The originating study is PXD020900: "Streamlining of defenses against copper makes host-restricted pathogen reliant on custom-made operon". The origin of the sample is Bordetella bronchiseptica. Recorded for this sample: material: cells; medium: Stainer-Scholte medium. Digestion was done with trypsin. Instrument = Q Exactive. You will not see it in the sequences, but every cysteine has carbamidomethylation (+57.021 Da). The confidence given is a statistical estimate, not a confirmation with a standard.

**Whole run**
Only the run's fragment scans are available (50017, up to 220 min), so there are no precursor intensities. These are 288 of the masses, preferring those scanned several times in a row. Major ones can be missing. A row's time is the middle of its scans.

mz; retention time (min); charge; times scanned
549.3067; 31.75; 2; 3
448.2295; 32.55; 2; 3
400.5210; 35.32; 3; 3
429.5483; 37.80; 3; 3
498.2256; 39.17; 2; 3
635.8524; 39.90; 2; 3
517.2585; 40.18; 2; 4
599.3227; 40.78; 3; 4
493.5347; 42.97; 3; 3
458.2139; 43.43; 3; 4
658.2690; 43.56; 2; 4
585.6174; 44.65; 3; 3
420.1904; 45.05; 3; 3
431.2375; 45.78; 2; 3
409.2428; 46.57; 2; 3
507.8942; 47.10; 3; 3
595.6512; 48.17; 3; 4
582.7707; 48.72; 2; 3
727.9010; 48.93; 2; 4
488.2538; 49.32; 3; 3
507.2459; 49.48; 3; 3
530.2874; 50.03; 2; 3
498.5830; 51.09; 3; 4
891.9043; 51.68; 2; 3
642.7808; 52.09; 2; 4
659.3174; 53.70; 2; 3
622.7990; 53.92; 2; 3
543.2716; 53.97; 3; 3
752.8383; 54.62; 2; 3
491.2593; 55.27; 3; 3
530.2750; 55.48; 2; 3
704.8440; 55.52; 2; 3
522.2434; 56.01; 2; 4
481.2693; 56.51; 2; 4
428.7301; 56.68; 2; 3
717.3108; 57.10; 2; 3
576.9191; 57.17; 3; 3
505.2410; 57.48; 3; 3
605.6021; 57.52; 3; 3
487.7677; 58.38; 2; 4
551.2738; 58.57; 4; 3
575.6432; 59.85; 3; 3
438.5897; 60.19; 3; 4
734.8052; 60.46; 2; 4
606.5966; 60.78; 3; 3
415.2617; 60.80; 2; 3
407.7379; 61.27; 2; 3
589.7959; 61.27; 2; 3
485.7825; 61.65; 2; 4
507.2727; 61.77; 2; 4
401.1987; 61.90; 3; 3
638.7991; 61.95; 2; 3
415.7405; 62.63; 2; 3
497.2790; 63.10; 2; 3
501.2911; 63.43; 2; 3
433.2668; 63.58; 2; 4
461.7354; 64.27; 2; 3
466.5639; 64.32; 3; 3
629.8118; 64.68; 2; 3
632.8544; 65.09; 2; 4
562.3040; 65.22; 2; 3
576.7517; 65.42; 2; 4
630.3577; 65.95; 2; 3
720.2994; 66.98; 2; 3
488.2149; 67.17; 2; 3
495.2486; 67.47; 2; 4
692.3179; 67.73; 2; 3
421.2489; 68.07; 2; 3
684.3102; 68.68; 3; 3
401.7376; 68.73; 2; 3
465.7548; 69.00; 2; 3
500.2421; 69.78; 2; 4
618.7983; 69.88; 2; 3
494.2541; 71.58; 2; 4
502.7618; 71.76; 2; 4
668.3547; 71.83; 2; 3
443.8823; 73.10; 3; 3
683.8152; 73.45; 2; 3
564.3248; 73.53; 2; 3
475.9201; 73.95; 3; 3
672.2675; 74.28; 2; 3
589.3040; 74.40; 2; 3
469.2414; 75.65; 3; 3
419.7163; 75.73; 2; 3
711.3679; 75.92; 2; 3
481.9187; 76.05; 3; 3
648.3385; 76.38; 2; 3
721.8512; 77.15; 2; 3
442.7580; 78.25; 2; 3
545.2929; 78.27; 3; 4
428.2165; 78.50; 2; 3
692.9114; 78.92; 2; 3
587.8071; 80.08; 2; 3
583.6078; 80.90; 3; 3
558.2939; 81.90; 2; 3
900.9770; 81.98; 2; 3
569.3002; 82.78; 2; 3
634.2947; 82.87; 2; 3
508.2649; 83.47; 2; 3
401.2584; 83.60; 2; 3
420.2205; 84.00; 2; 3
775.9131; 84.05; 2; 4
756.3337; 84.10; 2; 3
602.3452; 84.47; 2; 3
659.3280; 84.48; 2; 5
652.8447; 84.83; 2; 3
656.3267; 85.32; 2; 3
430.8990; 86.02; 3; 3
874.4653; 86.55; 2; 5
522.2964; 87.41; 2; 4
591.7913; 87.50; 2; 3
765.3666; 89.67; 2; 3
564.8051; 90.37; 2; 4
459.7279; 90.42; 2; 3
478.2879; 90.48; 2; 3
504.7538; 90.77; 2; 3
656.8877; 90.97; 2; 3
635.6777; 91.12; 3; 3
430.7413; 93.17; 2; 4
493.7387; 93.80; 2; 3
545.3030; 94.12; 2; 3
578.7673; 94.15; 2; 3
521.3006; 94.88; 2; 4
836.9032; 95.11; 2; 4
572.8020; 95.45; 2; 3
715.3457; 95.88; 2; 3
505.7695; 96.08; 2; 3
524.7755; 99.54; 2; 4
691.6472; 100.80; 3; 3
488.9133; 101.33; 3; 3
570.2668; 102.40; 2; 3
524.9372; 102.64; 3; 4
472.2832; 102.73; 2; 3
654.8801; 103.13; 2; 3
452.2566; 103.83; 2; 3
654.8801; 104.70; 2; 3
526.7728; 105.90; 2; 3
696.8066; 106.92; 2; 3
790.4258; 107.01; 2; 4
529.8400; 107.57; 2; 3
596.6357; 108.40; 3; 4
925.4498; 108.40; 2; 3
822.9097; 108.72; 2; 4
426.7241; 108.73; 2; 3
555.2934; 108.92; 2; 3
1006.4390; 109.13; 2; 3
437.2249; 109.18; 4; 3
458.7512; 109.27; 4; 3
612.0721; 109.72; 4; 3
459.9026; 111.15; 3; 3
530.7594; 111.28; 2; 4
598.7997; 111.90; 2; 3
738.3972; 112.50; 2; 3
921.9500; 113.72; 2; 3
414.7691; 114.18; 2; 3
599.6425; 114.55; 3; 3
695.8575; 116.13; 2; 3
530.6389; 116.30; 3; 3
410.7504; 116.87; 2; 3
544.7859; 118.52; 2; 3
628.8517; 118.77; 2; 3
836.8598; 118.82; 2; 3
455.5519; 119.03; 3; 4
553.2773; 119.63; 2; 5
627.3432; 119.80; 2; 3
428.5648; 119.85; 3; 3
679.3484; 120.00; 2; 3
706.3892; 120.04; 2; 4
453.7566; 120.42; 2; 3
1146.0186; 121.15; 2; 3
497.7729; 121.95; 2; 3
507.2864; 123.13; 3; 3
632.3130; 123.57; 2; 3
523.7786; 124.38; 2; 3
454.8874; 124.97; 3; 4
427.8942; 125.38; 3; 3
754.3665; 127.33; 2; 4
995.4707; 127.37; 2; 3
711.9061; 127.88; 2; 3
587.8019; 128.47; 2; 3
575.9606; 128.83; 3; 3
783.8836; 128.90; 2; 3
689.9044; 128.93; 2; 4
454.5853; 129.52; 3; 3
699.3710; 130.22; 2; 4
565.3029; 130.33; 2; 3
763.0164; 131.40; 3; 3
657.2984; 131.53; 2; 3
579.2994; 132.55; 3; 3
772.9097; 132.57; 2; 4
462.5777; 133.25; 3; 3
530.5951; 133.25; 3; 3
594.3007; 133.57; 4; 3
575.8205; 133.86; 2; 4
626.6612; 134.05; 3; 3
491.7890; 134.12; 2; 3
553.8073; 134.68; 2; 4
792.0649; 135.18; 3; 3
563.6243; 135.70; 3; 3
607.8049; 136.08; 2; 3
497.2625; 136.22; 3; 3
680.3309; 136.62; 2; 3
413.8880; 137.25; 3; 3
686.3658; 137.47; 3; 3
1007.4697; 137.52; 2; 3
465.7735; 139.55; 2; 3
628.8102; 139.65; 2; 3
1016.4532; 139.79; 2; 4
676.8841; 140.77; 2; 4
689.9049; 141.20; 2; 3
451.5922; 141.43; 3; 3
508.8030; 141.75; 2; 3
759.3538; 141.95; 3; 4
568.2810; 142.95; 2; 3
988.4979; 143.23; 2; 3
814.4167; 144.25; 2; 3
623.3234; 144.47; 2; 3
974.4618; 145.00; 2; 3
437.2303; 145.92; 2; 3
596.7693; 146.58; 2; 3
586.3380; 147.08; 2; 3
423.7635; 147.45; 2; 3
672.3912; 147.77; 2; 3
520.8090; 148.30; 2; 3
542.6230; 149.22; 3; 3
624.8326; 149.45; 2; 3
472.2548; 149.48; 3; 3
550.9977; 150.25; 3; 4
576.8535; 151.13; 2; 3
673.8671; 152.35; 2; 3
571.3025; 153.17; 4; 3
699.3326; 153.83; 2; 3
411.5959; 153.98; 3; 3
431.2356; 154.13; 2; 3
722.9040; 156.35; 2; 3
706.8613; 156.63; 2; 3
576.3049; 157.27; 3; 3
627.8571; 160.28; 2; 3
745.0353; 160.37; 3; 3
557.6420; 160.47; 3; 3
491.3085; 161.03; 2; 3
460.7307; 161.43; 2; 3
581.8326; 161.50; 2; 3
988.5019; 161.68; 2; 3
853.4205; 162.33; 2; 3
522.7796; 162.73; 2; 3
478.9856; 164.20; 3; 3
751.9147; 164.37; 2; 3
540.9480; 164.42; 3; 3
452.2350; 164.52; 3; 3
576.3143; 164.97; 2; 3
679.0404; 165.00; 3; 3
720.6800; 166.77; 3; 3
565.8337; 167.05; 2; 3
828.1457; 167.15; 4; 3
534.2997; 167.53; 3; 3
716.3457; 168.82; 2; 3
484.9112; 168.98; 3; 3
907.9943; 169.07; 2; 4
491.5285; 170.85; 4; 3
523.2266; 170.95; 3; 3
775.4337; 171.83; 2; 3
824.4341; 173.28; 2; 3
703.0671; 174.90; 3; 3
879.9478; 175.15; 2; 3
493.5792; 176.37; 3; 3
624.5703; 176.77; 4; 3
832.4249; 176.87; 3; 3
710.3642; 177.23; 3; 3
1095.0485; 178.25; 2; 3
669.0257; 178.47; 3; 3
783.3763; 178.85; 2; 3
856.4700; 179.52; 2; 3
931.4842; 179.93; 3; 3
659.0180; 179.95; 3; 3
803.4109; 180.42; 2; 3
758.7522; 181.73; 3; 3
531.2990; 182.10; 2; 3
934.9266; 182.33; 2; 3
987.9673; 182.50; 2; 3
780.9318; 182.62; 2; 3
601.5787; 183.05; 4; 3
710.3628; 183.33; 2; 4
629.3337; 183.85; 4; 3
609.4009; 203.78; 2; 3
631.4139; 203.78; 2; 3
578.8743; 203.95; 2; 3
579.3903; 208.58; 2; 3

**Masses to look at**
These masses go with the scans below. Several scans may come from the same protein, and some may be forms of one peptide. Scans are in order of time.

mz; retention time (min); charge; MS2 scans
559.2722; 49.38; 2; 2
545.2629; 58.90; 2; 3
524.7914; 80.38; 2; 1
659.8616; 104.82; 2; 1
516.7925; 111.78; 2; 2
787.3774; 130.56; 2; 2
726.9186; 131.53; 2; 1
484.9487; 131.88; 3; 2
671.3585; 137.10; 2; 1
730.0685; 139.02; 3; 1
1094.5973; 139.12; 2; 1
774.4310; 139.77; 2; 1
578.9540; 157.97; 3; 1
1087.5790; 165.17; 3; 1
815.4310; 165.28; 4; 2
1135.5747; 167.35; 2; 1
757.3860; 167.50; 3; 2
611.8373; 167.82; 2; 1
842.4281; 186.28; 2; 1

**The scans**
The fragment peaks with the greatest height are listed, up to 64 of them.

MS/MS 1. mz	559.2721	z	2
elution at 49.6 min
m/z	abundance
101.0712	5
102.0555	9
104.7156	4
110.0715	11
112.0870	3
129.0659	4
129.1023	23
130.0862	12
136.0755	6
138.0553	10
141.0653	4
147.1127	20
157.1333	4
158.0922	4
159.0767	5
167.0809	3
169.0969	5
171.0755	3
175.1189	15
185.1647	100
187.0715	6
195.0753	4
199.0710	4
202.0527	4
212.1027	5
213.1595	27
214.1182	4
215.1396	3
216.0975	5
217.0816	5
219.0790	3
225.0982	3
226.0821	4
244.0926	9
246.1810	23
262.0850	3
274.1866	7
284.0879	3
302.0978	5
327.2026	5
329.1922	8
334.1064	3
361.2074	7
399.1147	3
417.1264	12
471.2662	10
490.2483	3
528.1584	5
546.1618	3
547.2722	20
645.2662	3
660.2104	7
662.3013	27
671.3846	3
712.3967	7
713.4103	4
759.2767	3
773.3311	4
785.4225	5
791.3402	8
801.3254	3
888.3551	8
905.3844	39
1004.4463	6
Putative IDs:
  LVNEN(deam)GEDVK: confident
Source protein: DNA-directed RNA polymerase subunit beta' (rpoC, Q7WRD8)
Fragment assignments:
- E immonium, 102.06
- y1-H2O, 129.10
- y1-NH3, 130.09
- y1, 147.11
- GE-CO internal, 159.08
- a2, 185.16
- GE internal, 187.07
- b2, 213.16
- VN internal, 214.12
- NE-CO internal, 216.10
- NE-H2O internal, 226.08
- NE internal, 244.09
- y2, 246.18
- EN(deam)G-H2O internal, 284.09
- EN(deam)G internal, 302.10
- b3, 327.20
- y3, 361.21
- N(deam)GED internal, 417.13
- y4, 490.25
- y5, 547.27
- y6-NH3, 645.27
- y6, 662.30
- y7-H2O, 773.33
- y7, 791.34
- y8-NH3, 888.36
- y8, 905.38
- y9, 1004.45

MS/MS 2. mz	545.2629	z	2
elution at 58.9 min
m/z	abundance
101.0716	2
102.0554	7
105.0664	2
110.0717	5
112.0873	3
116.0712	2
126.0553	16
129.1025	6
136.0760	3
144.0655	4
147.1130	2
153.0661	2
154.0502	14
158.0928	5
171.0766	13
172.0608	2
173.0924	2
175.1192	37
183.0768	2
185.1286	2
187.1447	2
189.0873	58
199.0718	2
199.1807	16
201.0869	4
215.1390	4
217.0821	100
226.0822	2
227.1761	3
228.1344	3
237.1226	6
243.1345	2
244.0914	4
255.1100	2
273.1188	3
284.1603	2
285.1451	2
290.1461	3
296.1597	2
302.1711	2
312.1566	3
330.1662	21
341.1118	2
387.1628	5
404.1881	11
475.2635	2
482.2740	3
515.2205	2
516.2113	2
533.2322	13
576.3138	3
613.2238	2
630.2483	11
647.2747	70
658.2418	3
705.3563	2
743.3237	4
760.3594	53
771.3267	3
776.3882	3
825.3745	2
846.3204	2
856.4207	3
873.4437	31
Putative IDs:
  SELLNENDR: confident
Source protein: DNA-directed RNA polymerase subunit beta' (rpoC, Q7WRD8)
Fragment assignments:
- E immonium, 102.06
- R-NH3 immonium, 112.09
- y1-NH3, 158.09
- y1, 175.12
- a2, 189.09
- b2-H2O, 199.07
- LL-CO internal, 199.18
- EL-CO internal, 215.14
- b2, 217.08
- NE-H2O internal, 226.08
- LL internal, 227.18
- LN internal, 228.13
- EL internal, 243.13
- NE internal, 244.09
- y2-NH3, 273.12
- y2, 290.15
- a3, 302.17
- b3-H2O, 312.16
- b3, 330.17
- y3-NH3, 387.16
- y3, 404.19
- y4-H2O, 515.22
- y4, 533.23
- y5-NH3, 630.25
- y5, 647.27
- y6, 760.36
- y7-NH3, 856.42
- y7, 873.44

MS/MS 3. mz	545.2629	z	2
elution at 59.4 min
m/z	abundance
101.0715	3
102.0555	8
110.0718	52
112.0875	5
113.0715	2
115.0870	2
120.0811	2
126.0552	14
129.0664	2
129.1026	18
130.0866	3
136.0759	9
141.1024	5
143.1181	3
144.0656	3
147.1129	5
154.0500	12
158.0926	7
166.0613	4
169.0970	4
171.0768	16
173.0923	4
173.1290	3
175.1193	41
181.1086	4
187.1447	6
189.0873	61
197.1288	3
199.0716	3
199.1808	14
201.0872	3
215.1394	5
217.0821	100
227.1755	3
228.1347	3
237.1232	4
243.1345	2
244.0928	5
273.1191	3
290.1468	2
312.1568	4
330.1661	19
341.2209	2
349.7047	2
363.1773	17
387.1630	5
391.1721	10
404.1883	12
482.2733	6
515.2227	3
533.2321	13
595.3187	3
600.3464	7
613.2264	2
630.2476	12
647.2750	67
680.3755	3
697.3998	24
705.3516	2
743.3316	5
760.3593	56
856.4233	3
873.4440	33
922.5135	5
Same precursor as scan 2. Recurring here: scan 2's b3, y1, y2, y3, y4, y5, y6 and y7.
Putative IDs:
  SELLNENDR: confident
Source protein: DNA-directed RNA polymerase subunit beta' (rpoC, Q7WRD8)
Fragment assignments:
- E immonium, 102.06
- R-NH3 immonium, 112.09
- y1-NH3, 158.09
- y1, 175.12
- a2, 189.09
- b2-H2O, 199.07
- LL-CO internal, 199.18
- EL-CO internal, 215.14
- b2, 217.08
- LL internal, 227.18
- LN internal, 228.13
- EL internal, 243.13
- NE internal, 244.09
- y2-NH3, 273.12
- y2, 290.15
- b3-H2O, 312.16
- b3, 330.17
- LLN internal, 341.22
- y3-NH3, 387.16
- y3, 404.19
- y4-H2O, 515.22
- y4, 533.23
- y5-NH3, 630.25
- y5, 647.28
- y6-NH3, 743.33
- y6, 760.36
- y7-NH3, 856.42
- y7, 873.44

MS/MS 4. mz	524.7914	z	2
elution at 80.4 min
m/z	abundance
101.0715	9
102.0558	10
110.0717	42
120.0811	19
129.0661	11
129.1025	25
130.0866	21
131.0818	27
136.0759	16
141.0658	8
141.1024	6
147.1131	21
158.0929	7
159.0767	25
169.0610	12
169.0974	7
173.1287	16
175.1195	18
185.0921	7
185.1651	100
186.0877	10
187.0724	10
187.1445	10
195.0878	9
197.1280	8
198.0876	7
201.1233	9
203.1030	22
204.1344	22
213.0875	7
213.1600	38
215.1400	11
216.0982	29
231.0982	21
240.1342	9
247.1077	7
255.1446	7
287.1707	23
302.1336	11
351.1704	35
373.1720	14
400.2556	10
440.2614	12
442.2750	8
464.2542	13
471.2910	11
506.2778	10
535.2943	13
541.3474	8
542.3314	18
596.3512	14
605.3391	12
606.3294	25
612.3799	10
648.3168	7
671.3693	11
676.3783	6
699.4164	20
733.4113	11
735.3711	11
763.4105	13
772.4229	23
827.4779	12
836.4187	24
Putative IDs:
  VLTEAAIM(ox)GK: confident
Source protein: DNA-directed RNA polymerase subunit beta' (rpoC, Q7WRD8)
Fragment assignments:
- E immonium, 102.06
- y1-H2O, 129.10
- y1-NH3, 130.09
- y1, 147.11
- a2, 185.17
- y2, 204.13
- b2, 213.16
- y3-CH4SO, 287.17
- TEA internal, 302.13
- y3, 351.17
- TEAA internal, 373.17
- y4-CH4SO, 400.26
- y4, 464.25
- y5-CH4SO, 471.29
- y5, 535.29
- y6-CH4SO, 542.33
- y6, 606.33
- y7-CH4SO, 671.37
- y7, 735.37
- y8-CH4SO, 772.42
- y8, 836.42

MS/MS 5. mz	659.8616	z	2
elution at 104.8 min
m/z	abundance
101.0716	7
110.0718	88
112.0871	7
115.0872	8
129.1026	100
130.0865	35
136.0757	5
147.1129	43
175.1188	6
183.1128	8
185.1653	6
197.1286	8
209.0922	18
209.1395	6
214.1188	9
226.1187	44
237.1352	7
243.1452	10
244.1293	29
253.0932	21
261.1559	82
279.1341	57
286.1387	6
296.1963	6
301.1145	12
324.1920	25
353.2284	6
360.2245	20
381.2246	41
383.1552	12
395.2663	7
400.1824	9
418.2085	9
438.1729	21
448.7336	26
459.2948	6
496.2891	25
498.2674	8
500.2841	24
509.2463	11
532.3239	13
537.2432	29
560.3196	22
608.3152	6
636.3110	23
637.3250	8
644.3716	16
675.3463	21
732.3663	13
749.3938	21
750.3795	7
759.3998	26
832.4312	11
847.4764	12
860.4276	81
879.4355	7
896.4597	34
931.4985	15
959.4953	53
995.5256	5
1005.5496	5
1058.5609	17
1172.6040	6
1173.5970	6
Putative IDs:
  (pyro)-QVLVHDGQVVNK: confident
Source protein: DNA-directed RNA polymerase subunit beta' (rpoC, Q7WRD8)
Fragment assignments:
- Q immonium, 101.07
- H immonium, 110.07
- y1-H2O, 129.10
- y1-NH3, 130.09
- y1, 147.11
- a2, 183.11
- VH-CO internal, 209.14
- VN internal, 214.12
- VH internal, 237.14
- y2-H2O, 243.15
- y2-NH3, 244.13
- HD internal, 253.09
- y2, 261.16
- a3, 296.20
- DGQ internal, 301.11
- b3, 324.19
- y3, 360.22
- DGQV internal, 400.18
- HDGQ internal, 438.17
- y8 2+, 448.73
- y4, 459.29
- y9 2+, 498.27
- a5, 532.32
- b5, 560.32
- y6, 644.37
- b6, 675.35
- b7, 732.37
- y7, 759.40
- a8, 832.43
- b8, 860.43
- y8-NH3, 879.44
- y8, 896.46
- a9, 931.50
- b9, 959.50
- y9, 995.53
- b10, 1058.56
- b11, 1172.60
- b11 M+1, 1173.60

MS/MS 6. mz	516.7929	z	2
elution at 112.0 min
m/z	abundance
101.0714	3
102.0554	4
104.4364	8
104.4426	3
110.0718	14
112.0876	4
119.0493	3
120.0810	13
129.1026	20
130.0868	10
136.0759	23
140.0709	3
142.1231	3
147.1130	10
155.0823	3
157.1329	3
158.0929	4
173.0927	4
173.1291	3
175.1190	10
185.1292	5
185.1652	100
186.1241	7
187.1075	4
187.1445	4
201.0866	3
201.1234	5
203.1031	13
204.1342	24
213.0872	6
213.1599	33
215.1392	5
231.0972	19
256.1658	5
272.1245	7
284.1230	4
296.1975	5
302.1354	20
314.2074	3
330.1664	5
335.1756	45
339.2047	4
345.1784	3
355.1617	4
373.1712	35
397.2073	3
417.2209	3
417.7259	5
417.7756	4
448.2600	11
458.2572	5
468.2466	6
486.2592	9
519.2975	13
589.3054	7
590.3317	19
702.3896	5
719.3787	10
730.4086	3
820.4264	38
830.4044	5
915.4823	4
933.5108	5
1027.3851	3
Relative to scan 4, this peptide measures about 16.00 Da lighter. Recurring here: that scan's b2, y1 and y2. Moved by the same mass: scan 4's y3 to 335.18, y4 to 448.26, y5 to 519.30, y6 to 590.33, y7 to 719.38.
Putative IDs:
  VLTEAAIMGK: confident
Source protein: DNA-directed RNA polymerase subunit beta' (rpoC, Q7WRD8)
Fragment assignments:
- E immonium, 102.06
- y1-H2O, 129.10
- y1-NH3, 130.09
- y1, 147.11
- AI-CO internal, 157.13
- EA-CO internal, 173.09
- AI internal, 185.13
- a2, 185.17
- y2-H2O, 186.12
- y2-NH3, 187.11
- LT-CO internal, 187.14
- EA internal, 201.09
- TE-CO internal, 203.10
- y2, 204.13
- TE-H2O internal, 213.09
- b2, 213.16
- LT internal, 215.14
- TE internal, 231.10
- AAI internal, 256.17
- EAA internal, 272.12
- TEA-H2O internal, 284.12
- b3-H2O, 296.20
- TEA internal, 302.14
- b3, 314.21
- y3, 335.18
- TEAA internal, 373.17
- y4, 448.26
- y9-H2O 2+, 458.26
- y5, 519.30
- y6, 590.33
- y7, 719.38
- y8, 820.43
- y9, 933.51

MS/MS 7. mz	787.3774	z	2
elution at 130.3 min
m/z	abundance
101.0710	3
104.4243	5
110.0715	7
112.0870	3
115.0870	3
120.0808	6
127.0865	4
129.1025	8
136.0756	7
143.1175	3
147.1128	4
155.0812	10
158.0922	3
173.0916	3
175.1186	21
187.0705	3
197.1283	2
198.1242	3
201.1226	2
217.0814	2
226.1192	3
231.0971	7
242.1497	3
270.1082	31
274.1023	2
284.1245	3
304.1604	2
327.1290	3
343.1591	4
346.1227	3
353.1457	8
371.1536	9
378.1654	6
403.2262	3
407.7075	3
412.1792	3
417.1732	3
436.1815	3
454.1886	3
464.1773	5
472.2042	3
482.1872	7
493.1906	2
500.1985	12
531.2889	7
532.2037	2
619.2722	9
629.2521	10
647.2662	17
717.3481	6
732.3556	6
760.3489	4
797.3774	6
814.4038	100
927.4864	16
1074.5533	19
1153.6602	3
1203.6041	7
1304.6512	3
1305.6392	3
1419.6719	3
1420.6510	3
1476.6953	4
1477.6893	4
Putative IDs:
  PGDTEFIPGEQVER: confident
Source protein: DNA-directed RNA polymerase subunit beta' (rpoC, Q7WRD8)
Fragment assignments:
- Q immonium, 101.07
- R-NH3 immonium, 112.09
- F immonium, 120.08
- a2, 127.09
- b2, 155.08
- y1-NH3, 158.09
- y1, 175.12
- GE internal, 187.07
- DT internal, 217.08
- TE internal, 231.10
- b3, 270.11
- GDT internal, 274.10
- PGE internal, 284.12
- y2, 304.16
- a4, 343.16
- DTE internal, 346.12
- b4-H2O, 353.15
- b4, 371.15
- TEF internal, 378.17
- y3, 403.23
- y7 2+, 407.71
- PGEQ internal, 412.18
- a5, 472.20
- b5-H2O, 482.19
- DTEF internal, 493.19
- b5, 500.20
- y4, 531.29
- a6, 619.27
- b6-H2O, 629.25
- b6, 647.27
- y6, 717.35
- a7, 732.36
- b7, 760.35
- y7-NH3, 797.38
- y7, 814.40
- y8, 927.49
- y9, 1074.55
- y10, 1203.60
- y11, 1304.65
- y12, 1419.67
- y13, 1476.70
- y13 M+1, 1477.69

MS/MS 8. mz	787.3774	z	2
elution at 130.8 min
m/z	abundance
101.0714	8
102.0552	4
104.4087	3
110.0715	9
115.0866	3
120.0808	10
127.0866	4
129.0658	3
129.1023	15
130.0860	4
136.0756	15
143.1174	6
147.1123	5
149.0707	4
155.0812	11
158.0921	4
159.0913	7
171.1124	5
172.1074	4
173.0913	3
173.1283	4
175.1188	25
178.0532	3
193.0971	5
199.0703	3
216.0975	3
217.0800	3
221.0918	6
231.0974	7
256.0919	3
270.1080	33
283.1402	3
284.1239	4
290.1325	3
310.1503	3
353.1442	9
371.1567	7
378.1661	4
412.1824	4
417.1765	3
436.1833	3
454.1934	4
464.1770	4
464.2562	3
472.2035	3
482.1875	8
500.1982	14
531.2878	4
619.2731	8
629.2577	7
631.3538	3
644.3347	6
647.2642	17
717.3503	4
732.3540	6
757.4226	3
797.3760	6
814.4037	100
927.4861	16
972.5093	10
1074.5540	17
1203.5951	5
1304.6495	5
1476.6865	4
Same precursor as scan 7. Shared peaks include scan 7's y4, y6, y7, y8, y9, y10, y11 and y13.
Putative IDs:
  PGDTEFIPGEQVER: confident
Source protein: DNA-directed RNA polymerase subunit beta' (rpoC, Q7WRD8)
Fragment assignments:
- Q immonium, 101.07
- E immonium, 102.06
- F immonium, 120.08
- a2, 127.09
- b2, 155.08
- y1-NH3, 158.09
- y1, 175.12
- DT-H2O internal, 199.07
- DT internal, 217.08
- TE internal, 231.10
- b3, 270.11
- PGE internal, 284.12
- b4-H2O, 353.14
- b4, 371.16
- TEF internal, 378.17
- PGEQ internal, 412.18
- a5, 472.20
- b5-H2O, 482.19
- b5, 500.20
- y4, 531.29
- a6, 619.27
- b6-H2O, 629.26
- b6, 647.26
- y6, 717.35
- y7-NH3, 797.38
- y7, 814.40
- y8, 927.49
- y9, 1074.55
- y10, 1203.60
- y11, 1304.65
- y13, 1476.69

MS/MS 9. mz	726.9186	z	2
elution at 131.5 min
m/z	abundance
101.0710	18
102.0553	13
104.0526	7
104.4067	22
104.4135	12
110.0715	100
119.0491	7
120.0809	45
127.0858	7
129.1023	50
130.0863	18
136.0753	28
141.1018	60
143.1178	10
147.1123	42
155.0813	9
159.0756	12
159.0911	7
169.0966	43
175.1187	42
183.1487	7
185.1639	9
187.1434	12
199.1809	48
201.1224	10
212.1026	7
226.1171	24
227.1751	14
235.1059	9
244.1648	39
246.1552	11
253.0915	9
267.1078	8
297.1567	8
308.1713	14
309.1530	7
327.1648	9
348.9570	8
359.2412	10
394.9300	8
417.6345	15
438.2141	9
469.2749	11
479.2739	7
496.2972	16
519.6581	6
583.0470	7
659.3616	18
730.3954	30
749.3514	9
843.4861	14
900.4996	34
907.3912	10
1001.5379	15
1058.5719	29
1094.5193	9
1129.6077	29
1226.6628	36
Putative IDs:
  LIPAGTGLAYHIAR: confident
Source protein: DNA-directed RNA polymerase subunit beta' (rpoC, Q7WRD8)
Fragment assignments:
- H immonium, 110.07
- Y immonium, 136.08
- PA-CO internal, 141.10
- GT internal, 159.08
- PA internal, 169.10
- y1, 175.12
- a2, 199.18
- PAG internal, 226.12
- b2, 227.18
- AY internal, 235.11
- y2, 246.16
- PAGT internal, 327.16
- y3, 359.24
- y4-NH3, 479.27
- y4, 496.30
- y5, 659.36
- y6, 730.40
- y7, 843.49
- y8, 900.50
- y10, 1058.57
- y11, 1129.61
- y12, 1226.66

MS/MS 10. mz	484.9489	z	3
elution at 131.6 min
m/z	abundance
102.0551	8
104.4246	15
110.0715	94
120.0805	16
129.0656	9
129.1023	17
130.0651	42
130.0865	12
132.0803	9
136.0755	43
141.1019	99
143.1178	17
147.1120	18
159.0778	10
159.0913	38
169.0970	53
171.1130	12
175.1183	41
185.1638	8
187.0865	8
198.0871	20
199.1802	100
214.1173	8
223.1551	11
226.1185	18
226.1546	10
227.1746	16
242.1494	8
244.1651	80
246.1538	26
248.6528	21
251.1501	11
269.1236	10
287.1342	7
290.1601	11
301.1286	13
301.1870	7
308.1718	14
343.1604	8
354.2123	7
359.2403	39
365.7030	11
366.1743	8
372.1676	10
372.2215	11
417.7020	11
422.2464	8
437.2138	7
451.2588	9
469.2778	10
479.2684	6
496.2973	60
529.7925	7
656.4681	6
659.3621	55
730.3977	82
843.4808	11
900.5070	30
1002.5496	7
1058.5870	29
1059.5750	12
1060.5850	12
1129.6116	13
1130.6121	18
Same neutral mass as scan 9, in a different charge state and at about the same time. Recurring here: scan 9's y3, y4, y5, y6, y7, y8, y10 and y11.
Putative IDs:
  LIPAGTGLAYHIAR: confident
Source protein: DNA-directed RNA polymerase subunit beta' (rpoC, Q7WRD8)
Fragment assignments:
- H immonium, 110.07
- AG internal, 129.07
- Y immonium, 136.08
- PA-CO internal, 141.10
- GL-CO internal, 143.12
- GT internal, 159.08
- PA internal, 169.10
- GL internal, 171.11
- y1, 175.12
- a2, 199.18
- HI-CO internal, 223.16
- PAG internal, 226.12
- b2, 227.17
- GLA internal, 242.15
- y2, 246.15
- y4 2+, 248.65
- HI internal, 251.15
- AGTG internal, 287.13
- YH internal, 301.13
- y3, 359.24
- y6 2+, 365.70
- AYH internal, 372.17
- y7 2+, 422.25
- precursor-NH3 3+, 479.27
- y4, 496.30
- y10 2+, 529.79
- y5, 659.36
- y6, 730.40
- y7, 843.48
- y8, 900.51
- y10, 1058.59
- y11, 1129.61
- y11 M+1, 1130.61

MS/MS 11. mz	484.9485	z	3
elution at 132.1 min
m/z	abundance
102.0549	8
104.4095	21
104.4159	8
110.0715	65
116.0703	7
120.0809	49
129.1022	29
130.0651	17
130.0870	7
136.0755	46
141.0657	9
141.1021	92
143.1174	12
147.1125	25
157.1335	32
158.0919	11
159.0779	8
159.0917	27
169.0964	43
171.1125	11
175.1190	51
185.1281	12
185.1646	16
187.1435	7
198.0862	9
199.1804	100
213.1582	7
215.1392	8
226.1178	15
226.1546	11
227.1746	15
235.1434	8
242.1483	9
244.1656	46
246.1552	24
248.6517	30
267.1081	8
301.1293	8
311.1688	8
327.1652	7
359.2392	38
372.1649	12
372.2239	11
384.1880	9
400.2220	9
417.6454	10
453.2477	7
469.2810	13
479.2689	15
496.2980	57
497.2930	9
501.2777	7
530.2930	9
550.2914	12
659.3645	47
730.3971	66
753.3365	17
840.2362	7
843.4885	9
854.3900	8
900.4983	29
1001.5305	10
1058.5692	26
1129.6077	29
Same neutral mass as scan 9, at another charge. Shared peaks include that scan's y3, y4, y5, y6, y7, y8, y10 and y11.
Putative IDs:
  LIPAGTGLAYHIAR: confident
Source protein: DNA-directed RNA polymerase subunit beta' (rpoC, Q7WRD8)
Fragment assignments:
- H immonium, 110.07
- Y immonium, 136.08
- PA-CO internal, 141.10
- GL-CO internal, 143.12
- LA-CO internal, 157.13
- y1-NH3, 158.09
- PA internal, 169.10
- GL internal, 171.11
- y1, 175.12
- LA internal, 185.13
- a2, 199.18
- PAG internal, 226.12
- b2, 227.17
- GLA internal, 242.15
- y2, 246.16
- y4 2+, 248.65
- YH internal, 301.13
- PAGT internal, 327.17
- y3, 359.24
- AYH internal, 372.16
- PAGTG internal, 384.19
- precursor-NH3 3+, 479.27
- y4, 496.30
- y9 2+, 501.28
- y5, 659.36
- y6, 730.40
- y7, 843.49
- y8, 900.50
- y10, 1058.57
- y11, 1129.61

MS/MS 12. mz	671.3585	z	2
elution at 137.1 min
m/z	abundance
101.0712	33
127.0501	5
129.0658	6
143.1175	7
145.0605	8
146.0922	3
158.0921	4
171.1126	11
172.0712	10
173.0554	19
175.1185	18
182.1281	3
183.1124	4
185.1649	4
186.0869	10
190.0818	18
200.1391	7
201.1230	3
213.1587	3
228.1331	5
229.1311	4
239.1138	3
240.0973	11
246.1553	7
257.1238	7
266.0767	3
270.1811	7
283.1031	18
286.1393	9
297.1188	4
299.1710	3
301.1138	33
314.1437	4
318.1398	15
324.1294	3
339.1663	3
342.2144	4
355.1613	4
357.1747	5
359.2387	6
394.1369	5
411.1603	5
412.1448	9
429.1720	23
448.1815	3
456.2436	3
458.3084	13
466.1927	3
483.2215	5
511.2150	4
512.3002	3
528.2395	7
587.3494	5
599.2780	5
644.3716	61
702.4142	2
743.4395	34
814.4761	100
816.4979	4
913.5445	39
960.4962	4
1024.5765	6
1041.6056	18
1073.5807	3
Putative IDs:
  DGQQVAVGEVLAR: confident
Source protein: DNA-directed RNA polymerase subunit beta' (rpoC, Q7WRD8)
Fragment assignments:
- Q immonium, 101.07
- VA-CO internal, 143.12
- a2, 145.06
- y1-NH3, 158.09
- VA internal, 171.11
- b2, 173.06
- y1, 175.12
- VL-CO internal, 185.16
- GQ internal, 186.09
- QV-CO internal, 200.14
- VL internal, 213.16
- QV internal, 228.13
- y2-NH3, 229.13
- y2, 246.16
- QQ internal, 257.12
- VAV internal, 270.18
- b3-H2O, 283.10
- VGE internal, 286.14
- QVA internal, 299.17
- b3, 301.11
- GQQ internal, 314.14
- y3-NH3, 342.21
- AVGE internal, 357.17
- y3, 359.24
- b4-H2O, 411.16
- b4-NH3, 412.14
- b4, 429.17
- y4, 458.31
- b5-NH3, 511.22
- y10-H2O 2+, 512.30
- b5, 528.24
- y5, 587.35
- b6, 599.28
- y6, 644.37
- y7, 743.44
- y8, 814.48
- y9, 913.54
- y10-NH3, 1024.58
- y10, 1041.61

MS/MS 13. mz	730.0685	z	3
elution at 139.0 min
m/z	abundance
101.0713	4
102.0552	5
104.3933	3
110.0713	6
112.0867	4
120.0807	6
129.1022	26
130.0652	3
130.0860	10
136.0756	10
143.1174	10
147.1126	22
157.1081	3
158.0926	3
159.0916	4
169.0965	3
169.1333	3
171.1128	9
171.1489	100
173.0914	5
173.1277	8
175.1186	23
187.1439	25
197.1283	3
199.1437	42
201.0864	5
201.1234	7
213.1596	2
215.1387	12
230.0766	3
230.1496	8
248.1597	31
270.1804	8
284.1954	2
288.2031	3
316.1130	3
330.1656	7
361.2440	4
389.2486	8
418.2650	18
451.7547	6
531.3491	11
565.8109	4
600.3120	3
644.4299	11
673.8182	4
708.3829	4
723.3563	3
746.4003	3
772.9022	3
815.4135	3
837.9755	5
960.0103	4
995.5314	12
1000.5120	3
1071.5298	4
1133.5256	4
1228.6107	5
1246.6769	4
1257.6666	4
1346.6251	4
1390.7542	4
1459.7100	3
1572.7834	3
Putative IDs:
  VVAEDKRPASYDNVLLGITK: confident
Source protein: DNA-directed RNA polymerase subunit beta' (rpoC, Q7WRD8)
Fragment assignments:
- E immonium, 102.06
- R-NH3 immonium, 112.09
- y1-H2O, 129.10
- y1-NH3, 130.09
- Y immonium, 136.08
- VA-CO internal, 143.12
- y1, 147.11
- PA internal, 169.10
- VA internal, 171.11
- a2, 171.15
- AE-CO internal, 173.09
- b2, 199.14
- AE internal, 201.09
- y4-NH3 2+, 201.12
- VL internal, 213.16
- DN internal, 230.08
- y2-H2O, 230.15
- y2, 248.16
- b3, 270.18
- LLG internal, 284.20
- AED internal, 316.11
- y3, 361.24
- y4, 418.27
- y5, 531.35
- y6, 644.43
- b13 2+, 723.36
- y15 2+, 837.98
- y17 2+, 960.01
- y18 2+, 995.53
- y13, 1390.75
Probably mixed in: TIDIDREVETLR, 2+, precursor 730.39. Ions: y1 175.12, b2 215.14, y2 288.20, b3 330.17, y3 389.25, y6 746.40, b9 1071.53

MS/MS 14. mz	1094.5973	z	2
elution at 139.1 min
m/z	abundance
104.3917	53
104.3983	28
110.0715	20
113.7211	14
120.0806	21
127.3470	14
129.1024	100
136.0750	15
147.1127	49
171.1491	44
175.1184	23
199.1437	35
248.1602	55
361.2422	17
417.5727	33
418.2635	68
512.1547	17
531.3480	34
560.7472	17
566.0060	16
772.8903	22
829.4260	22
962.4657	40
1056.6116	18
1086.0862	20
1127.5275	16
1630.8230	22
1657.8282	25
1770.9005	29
Same neutral mass as scan 13, at another charge and at about the same time. Recurring here: that scan's b2, y1, y2, y3, y4 and y5.
Putative IDs:
  VVAEDKRPASYDNVLLGITK: probable
Source protein: DNA-directed RNA polymerase subunit beta' (rpoC, Q7WRD8)
Fragment assignments:
- y1-H2O, 129.10
- Y immonium, 136.08
- y1, 147.11
- a2, 171.15
- b2, 199.14
- y2, 248.16
- y3, 361.24
- y4, 418.26
- y5, 531.35
- b14 2+, 772.89
- b15 2+, 829.43
- precursor-NH3 2+, 1086.09
- b15, 1657.83

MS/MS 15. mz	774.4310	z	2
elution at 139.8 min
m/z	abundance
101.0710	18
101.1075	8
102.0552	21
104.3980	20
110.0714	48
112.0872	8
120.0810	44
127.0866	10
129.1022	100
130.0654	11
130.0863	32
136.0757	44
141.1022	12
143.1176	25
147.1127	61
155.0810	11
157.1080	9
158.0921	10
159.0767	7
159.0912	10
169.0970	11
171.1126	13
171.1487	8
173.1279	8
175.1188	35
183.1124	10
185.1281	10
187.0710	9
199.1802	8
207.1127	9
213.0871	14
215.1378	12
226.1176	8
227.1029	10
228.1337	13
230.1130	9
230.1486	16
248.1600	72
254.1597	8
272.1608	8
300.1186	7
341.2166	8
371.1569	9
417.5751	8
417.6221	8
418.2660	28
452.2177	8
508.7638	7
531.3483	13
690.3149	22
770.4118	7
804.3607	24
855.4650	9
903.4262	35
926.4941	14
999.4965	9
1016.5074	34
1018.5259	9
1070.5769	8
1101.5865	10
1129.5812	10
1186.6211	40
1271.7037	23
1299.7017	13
Putative IDs:
  RPASYDNVLLGITK selected as M+1: confident
Source protein: DNA-directed RNA polymerase subunit beta' (rpoC, Q7WRD8)
Fragment assignments:
- K immonium, 101.11
- R-NH3 immonium, 112.09
- y1-H2O, 129.10
- y1-NH3, 130.09
- Y immonium, 136.08
- PA-CO internal, 141.10
- LG-CO internal, 143.12
- y1, 147.11
- AS internal, 159.08
- PA internal, 169.10
- LG internal, 171.11
- IT internal, 215.14
- y2-H2O, 230.15
- y2, 248.16
- b2, 254.16
- GIT internal, 272.16
- y4, 418.27
- b8 2+, 452.22
- b9 2+, 508.76
- y5, 531.35
- b6, 690.31
- b7, 804.36
- b8, 903.43
- b9-NH3, 999.50
- b9, 1016.51
- b10, 1129.58
- b11, 1186.62
- a12, 1271.70
- b12, 1299.70

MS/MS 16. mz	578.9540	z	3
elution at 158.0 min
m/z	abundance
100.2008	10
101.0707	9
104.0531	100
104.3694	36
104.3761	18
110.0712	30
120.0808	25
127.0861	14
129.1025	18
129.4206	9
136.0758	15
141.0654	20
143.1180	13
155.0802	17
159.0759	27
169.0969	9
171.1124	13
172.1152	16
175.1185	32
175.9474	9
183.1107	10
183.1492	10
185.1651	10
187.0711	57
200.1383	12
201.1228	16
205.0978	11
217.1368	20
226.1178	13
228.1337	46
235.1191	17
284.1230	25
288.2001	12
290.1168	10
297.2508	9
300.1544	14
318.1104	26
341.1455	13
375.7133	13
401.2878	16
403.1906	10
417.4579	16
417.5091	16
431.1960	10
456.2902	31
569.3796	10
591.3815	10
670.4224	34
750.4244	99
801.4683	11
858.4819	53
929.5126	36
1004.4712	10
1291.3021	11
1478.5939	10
Putative IDs:
  GEMIVDGPADPHDILR: probable
Source protein: DNA-directed RNA polymerase subunit beta' (rpoC, Q7WRD8)
Fragment assignments:
- M immonium, 104.05
- H immonium, 110.07
- a2, 159.08
- y1, 175.12
- b2, 187.07
- GPA internal, 226.12
- PAD internal, 284.12
- y2, 288.20
- a3, 290.12
- b3, 318.11
- DGPA internal, 341.15
- y6 2+, 375.71
- y3, 401.29
- b4, 431.20
- y6, 750.42

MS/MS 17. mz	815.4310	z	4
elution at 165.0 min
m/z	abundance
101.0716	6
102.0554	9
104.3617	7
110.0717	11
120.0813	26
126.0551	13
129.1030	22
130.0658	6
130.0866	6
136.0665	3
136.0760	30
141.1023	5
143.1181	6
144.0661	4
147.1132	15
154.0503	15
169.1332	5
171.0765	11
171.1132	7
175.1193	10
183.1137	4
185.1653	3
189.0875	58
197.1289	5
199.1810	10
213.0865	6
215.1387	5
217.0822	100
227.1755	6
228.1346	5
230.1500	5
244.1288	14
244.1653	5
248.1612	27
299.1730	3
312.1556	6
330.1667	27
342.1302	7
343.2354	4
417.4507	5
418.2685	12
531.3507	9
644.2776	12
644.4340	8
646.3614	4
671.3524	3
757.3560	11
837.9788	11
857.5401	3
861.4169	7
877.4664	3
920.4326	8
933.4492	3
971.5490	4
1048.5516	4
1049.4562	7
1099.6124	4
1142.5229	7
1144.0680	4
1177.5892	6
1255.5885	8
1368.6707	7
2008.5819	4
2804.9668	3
Relative to scan 13, the neutral mass is about 1070.51 Da heavier. Shared peaks include that scan's y1, y2, y4, y5, y6 and y15 2+.
Putative IDs:
  SELLNENDRVVAEDKRPASYDNVLLGITK: probable
Source protein: DNA-directed RNA polymerase subunit beta' (rpoC, Q7WRD8)
Fragment assignments:
- E immonium, 102.06
- y1-H2O, 129.10
- y1-NH3, 130.09
- Y immonium, 136.08
- VA-CO internal, 143.12
- y1, 147.11
- VA internal, 171.11
- a2, 189.09
- IT-H2O internal, 197.13
- LL-CO internal, 199.18
- IT internal, 215.14
- b2, 217.08
- LL internal, 227.18
- LN internal, 228.13
- y2-H2O, 230.15
- DK internal, 244.13
- y2, 248.16
- b3-H2O, 312.16
- b3, 330.17
- y3-H2O, 343.24
- y4, 418.27
- y5, 531.35
- y6, 644.43
- y15 2+, 837.98
- y8, 857.54
- b20 2+, 1144.07

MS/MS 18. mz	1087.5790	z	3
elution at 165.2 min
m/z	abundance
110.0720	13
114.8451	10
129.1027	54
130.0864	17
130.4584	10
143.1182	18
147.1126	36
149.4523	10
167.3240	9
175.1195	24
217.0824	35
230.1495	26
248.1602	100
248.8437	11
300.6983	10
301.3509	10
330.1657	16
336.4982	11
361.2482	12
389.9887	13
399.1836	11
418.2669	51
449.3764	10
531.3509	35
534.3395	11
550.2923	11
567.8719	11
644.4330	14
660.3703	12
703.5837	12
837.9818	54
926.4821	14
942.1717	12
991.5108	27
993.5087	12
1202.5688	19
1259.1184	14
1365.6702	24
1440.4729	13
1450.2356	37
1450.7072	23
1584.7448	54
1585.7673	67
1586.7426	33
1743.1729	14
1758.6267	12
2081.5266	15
Putative IDs:
  SELLNENDRVVAEDKRPASYDNVLLGITK selected as M+2: probable
Source protein: DNA-directed RNA polymerase subunit beta' (rpoC, Q7WRD8)
Fragment assignments:
- y1-H2O, 129.10
- y1-NH3, 130.09
- y1, 147.11
- b2, 217.08
- y2-H2O, 230.15
- y2, 248.16
- b3, 330.17
- y3, 361.25
- y4, 418.27
- y5, 531.35
- y6, 644.43
- y15 2+, 837.98
- b14, 1584.74

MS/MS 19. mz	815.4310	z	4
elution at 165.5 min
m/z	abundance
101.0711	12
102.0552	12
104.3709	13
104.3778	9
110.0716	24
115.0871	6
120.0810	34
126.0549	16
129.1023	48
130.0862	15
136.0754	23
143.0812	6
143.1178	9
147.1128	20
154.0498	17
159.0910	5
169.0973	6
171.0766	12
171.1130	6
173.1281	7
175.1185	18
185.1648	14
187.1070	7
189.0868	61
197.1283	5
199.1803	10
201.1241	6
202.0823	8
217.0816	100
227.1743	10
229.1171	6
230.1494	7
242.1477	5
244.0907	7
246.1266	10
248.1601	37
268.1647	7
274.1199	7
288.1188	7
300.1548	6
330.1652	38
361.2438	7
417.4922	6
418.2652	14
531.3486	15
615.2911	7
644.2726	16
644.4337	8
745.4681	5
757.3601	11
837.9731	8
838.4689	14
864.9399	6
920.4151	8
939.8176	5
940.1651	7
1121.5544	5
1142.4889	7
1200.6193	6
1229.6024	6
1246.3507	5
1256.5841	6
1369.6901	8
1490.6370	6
The same precursor as scan 17. Shared peaks include scan 17's b2, b3, y1, y2, y4, y5, y6 and y15 2+.
Putative IDs:
  SELLNENDRVVAEDKRPASYDNVLLGITK: probable
Source protein: DNA-directed RNA polymerase subunit beta' (rpoC, Q7WRD8)
Fragment assignments:
- E immonium, 102.06
- y1-H2O, 129.10
- y1-NH3, 130.09
- Y immonium, 136.08
- VA-CO internal, 143.12
- y1, 147.11
- PA internal, 169.10
- VA internal, 171.11
- a2, 189.09
- LL-CO internal, 199.18
- y4-NH3 2+, 201.12
- b2, 217.08
- LL internal, 227.17
- y2-H2O, 230.15
- NE internal, 244.09
- y2, 248.16
- VAE internal, 300.15
- b3, 330.17
- y3, 361.24
- y4, 418.27
- y5, 531.35
- y6, 644.43
- y15 2+, 837.97
- y15 2+ M+1, 838.47

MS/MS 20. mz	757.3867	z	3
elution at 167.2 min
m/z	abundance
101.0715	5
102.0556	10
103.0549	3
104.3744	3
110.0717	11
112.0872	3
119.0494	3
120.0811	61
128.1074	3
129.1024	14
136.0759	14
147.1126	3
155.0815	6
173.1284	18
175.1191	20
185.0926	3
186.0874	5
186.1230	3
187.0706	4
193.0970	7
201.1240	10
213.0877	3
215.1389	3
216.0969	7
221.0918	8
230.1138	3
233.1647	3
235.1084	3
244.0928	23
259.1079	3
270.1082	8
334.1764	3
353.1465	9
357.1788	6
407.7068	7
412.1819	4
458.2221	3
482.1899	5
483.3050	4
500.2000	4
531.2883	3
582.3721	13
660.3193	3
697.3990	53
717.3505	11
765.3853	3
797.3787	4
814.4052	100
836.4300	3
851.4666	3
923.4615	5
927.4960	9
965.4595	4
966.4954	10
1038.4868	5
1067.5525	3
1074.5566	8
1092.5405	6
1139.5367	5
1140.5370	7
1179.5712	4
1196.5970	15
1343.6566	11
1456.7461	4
Against scan 7, the neutral mass is about 696.40 Da heavier. Recurring here: that scan's y1, y4, y6, y7, y7 2+, y8 and y9. Moved by the same mass: that scan's b2 to 851.47 (b8 here), b3 to 966.50 (b9 here), b4 to 1067.55 (b10 here), b5 to 1196.60 (b11 here), b6 to 1343.66 (b12 here).
Putative IDs:
  RVNIVDPGDTEFIPGEQVER: confident
Source protein: DNA-directed RNA polymerase subunit beta' (rpoC, Q7WRD8)
Fragment assignments:
- Q immonium, 101.07
- E immonium, 102.06
- R-NH3 immonium, 112.09
- b2-NH3 2+, 120.08
- PG internal, 155.08
- y1, 175.12
- DP-CO internal, 185.09
- GE internal, 187.07
- DP internal, 213.09
- DPG internal, 270.11
- EQV internal, 357.18
- y7 2+, 407.71
- PGEQ internal, 412.18
- b4, 483.31
- PGDTE internal, 500.20
- y4, 531.29
- b5, 582.37
- b6, 697.40
- y6, 717.35
- y7-NH3, 797.38
- y7, 814.41
- b8, 851.47
- y8, 927.50
- b9, 966.50
- b10, 1067.55
- y9, 1074.56
- b11-NH3, 1179.57
- b11, 1196.60
- b12, 1343.66
- b13, 1456.75

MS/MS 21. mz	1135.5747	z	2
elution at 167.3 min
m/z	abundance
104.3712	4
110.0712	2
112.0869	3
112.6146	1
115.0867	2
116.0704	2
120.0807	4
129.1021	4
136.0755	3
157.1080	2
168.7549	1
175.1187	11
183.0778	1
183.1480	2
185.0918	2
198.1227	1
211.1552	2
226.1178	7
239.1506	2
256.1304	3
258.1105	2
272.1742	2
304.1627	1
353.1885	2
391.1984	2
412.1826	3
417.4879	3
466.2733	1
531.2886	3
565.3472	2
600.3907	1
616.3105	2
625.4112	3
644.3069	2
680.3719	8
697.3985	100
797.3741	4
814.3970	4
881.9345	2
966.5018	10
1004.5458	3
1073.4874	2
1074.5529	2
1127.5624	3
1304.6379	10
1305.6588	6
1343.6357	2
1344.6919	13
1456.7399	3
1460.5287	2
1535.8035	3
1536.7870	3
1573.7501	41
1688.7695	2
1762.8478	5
The same neutral mass as scan 20, at another charge and at about the same time. Shared peaks include scan 20's b6, b9, b12, b13, y1, y4, y7 and y9.
Putative IDs:
  RVNIVDPGDTEFIPGEQVER: probable
Source protein: DNA-directed RNA polymerase subunit beta' (rpoC, Q7WRD8)
Fragment assignments:
- R-NH3 immonium, 112.09
- F immonium, 120.08
- y1-H2O, 157.11
- y1, 175.12
- b2-NH3, 239.15
- EQ internal, 258.11
- y2, 304.16
- b3-NH3, 353.19
- PGEQ internal, 412.18
- b4-NH3, 466.27
- y4, 531.29
- b5-NH3, 565.35
- y11-NH3 2+, 644.31
- b6-NH3, 680.37
- b6, 697.40
- y7-NH3, 797.37
- y7, 814.40
- b9, 966.50
- y9, 1074.55
- y11, 1304.64
- b12, 1343.64
- b13, 1456.74
- b14-H2O, 1535.80
- b14-NH3, 1536.79
- y14, 1573.75
- y15, 1688.77

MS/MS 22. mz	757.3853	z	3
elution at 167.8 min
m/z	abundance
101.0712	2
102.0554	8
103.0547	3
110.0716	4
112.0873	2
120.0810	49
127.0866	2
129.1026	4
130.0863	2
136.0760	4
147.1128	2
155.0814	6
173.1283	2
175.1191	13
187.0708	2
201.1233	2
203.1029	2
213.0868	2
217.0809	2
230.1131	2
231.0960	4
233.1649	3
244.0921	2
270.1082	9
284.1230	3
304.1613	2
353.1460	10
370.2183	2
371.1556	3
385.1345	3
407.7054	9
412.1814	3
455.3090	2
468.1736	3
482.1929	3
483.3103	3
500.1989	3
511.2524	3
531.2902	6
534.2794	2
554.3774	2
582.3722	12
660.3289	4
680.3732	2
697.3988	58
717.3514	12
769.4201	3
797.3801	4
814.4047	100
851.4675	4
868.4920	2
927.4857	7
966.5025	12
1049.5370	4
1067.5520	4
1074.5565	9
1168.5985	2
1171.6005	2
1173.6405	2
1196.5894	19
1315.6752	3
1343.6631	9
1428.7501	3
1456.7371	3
The same neutral mass as scan 21, in a different charge state and at about the same time. The peaks in common include that scan's b9, b12, b13, y1, y2, y4, y7 and y9.
Putative IDs:
  RVNIVDPGDTEFIPGEQVER: confident
Source protein: DNA-directed RNA polymerase subunit beta' (rpoC, Q7WRD8)
Fragment assignments:
- Q immonium, 101.07
- E immonium, 102.06
- R-NH3 immonium, 112.09
- b2-NH3 2+, 120.08
- PG-CO internal, 127.09
- PG internal, 155.08
- y1, 175.12
- GE internal, 187.07
- TE-CO internal, 203.10
- DP internal, 213.09
- DT internal, 217.08
- TE internal, 231.10
- DPG internal, 270.11
- PGE internal, 284.12
- y2, 304.16
- b3, 370.22
- PGDT internal, 371.16
- DPGD internal, 385.13
- y7 2+, 407.71
- PGEQ internal, 412.18
- a4, 455.31
- b4, 483.31
- PGDTE internal, 500.20
- PGEQV internal, 511.25
- y4, 531.29
- b10 2+, 534.28
- a5, 554.38
- b5, 582.37
- y5, 660.33
- b6-NH3, 680.37
- b6, 697.40
- y6, 717.35
- y7-NH3, 797.38
- y7, 814.40
- b8, 851.47
- y8, 927.49
- b9, 966.50
- b10-H2O, 1049.54
- b10, 1067.55
- y9, 1074.56
- a11, 1168.60
- b11, 1196.59
- b12, 1343.66
- a13, 1428.75
- b13, 1456.74

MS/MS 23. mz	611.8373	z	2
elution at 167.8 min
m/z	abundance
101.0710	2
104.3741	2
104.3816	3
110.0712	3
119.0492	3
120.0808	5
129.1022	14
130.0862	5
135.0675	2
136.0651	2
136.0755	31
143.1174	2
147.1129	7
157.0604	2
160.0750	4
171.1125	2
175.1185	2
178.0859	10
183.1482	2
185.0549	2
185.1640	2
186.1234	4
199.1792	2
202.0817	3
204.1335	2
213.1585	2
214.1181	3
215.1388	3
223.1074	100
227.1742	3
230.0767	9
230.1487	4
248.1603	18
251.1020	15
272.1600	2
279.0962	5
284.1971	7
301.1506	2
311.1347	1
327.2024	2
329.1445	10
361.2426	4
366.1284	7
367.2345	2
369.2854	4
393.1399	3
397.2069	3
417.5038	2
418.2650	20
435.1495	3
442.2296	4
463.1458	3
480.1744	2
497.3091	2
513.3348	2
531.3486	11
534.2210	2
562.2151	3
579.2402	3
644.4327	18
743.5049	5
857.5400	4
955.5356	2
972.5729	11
Compared with scan 14, this peptide measures about 965.52 Da lighter. The peaks in common include scan 14's y1, y2, y3, y4 and y5.
Putative IDs:
  SYDNVLLGITK: confident
Source protein: DNA-directed RNA polymerase subunit beta' (rpoC, Q7WRD8)
Fragment assignments:
- y1-H2O, 129.10
- y1-NH3, 130.09
- Y immonium, 136.08
- LG-CO internal, 143.12
- y1, 147.11
- LG internal, 171.11
- VL-CO internal, 185.16
- NV-CO internal, 186.12
- LL-CO internal, 199.18
- DN-CO internal, 202.08
- VL internal, 213.16
- NV internal, 214.12
- IT internal, 215.14
- a2, 223.11
- LL internal, 227.17
- DN internal, 230.08
- y2-H2O, 230.15
- y2, 248.16
- b2, 251.10
- GIT internal, 272.16
- YD internal, 279.10
- LLG internal, 284.20
- NVL internal, 327.20
- DNV internal, 329.14
- y3, 361.24
- b3, 366.13
- YDN internal, 393.14
- y4, 418.27
- DNVL internal, 442.23
- b4-NH3, 463.15
- b4, 480.17
- y5-H2O, 513.33
- y5, 531.35
- b5-NH3, 562.22
- b5, 579.24
- y6, 644.43
- y7, 743.50
- y8, 857.54
- y9-NH3, 955.54
- y9, 972.57

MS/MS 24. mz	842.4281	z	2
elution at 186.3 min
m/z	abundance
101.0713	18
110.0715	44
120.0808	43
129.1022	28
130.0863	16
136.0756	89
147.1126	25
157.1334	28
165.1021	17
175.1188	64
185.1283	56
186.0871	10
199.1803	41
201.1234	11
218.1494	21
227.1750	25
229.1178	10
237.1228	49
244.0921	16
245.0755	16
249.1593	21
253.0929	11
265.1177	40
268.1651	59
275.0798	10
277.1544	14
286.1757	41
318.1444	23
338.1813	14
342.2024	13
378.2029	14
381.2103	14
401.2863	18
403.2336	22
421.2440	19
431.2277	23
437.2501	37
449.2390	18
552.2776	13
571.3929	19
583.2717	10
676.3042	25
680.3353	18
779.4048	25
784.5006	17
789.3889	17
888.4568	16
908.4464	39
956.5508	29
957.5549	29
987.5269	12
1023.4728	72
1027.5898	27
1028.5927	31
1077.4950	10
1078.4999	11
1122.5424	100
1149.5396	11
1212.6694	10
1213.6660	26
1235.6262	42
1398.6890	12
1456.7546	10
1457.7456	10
Putative IDs:
  LATYIVDEVQDVYR: probable
Source protein: DNA-directed RNA polymerase subunit beta' (rpoC, Q7WRD8)
Fragment assignments:
- Q immonium, 101.07
- Y immonium, 136.08
- a2, 157.13
- y1, 175.12
- b2, 185.13
- EV-CO internal, 201.12
- EV internal, 229.12
- TY-CO internal, 237.12
- QD internal, 244.09
- DE internal, 245.08
- YI-CO internal, 249.16
- TY internal, 265.12
- b3-H2O, 268.17
- YI internal, 277.15
- b3, 286.18
- y2, 338.18
- TYI internal, 378.20
- a4, 421.24
- b4-H2O, 431.23
- y3, 437.25
- b4, 449.24
- y4, 552.28
- y5, 680.34
- y6, 779.40
- y7, 908.45
- y8, 1023.47
- y9, 1122.54
- y10, 1235.63
- y11, 1398.69

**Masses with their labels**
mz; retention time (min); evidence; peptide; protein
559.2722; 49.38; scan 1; LVNEN(deam)GEDVK; rpoC
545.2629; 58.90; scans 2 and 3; SELLNENDR; rpoC
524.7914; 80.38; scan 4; VLTEAAIM(ox)GK; rpoC
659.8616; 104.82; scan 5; (pyro)-QVLVHDGQVVNK; rpoC
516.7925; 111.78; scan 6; VLTEAAIMGK; rpoC
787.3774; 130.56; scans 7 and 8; PGDTEFIPGEQVER; rpoC
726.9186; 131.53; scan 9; LIPAGTGLAYHIAR; rpoC
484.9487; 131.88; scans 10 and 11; LIPAGTGLAYHIAR; rpoC
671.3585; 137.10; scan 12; DGQQVAVGEVLAR; rpoC
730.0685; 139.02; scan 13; VVAEDKRPASYDNVLLGITK; rpoC
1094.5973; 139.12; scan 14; VVAEDKRPASYDNVLLGITK; rpoC
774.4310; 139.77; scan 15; RPASYDNVLLGITK selected as M+1; rpoC
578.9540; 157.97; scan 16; GEMIVDGPADPHDILR; rpoC
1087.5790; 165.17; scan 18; SELLNENDRVVAEDKRPASYDNVLLGITK selected as M+2; rpoC
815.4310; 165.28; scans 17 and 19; SELLNENDRVVAEDKRPASYDNVLLGITK; rpoC
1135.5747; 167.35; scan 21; RVNIVDPGDTEFIPGEQVER; rpoC
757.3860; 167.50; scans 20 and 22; RVNIVDPGDTEFIPGEQVER; rpoC
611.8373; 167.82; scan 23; SYDNVLLGITK; rpoC
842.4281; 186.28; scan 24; LATYIVDEVQDVYR; rpoC

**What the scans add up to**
- Scans 1, 2, 3, 4, 5, 6, 7, 8, 9, 10, 11, 12, 13, 14, 15, 16, 17, 18, 19, 20, 21, 22, 23 and 24: 14 peptides of DNA-directed RNA polymerase subunit beta' (rpoC, Q7WRD8). These scans cover residues 1080-1089, 1111-1123, 1194-1221, 1228-1241, 1262-1310, 1330-1339 and 1355-1368 of its 1414 residues.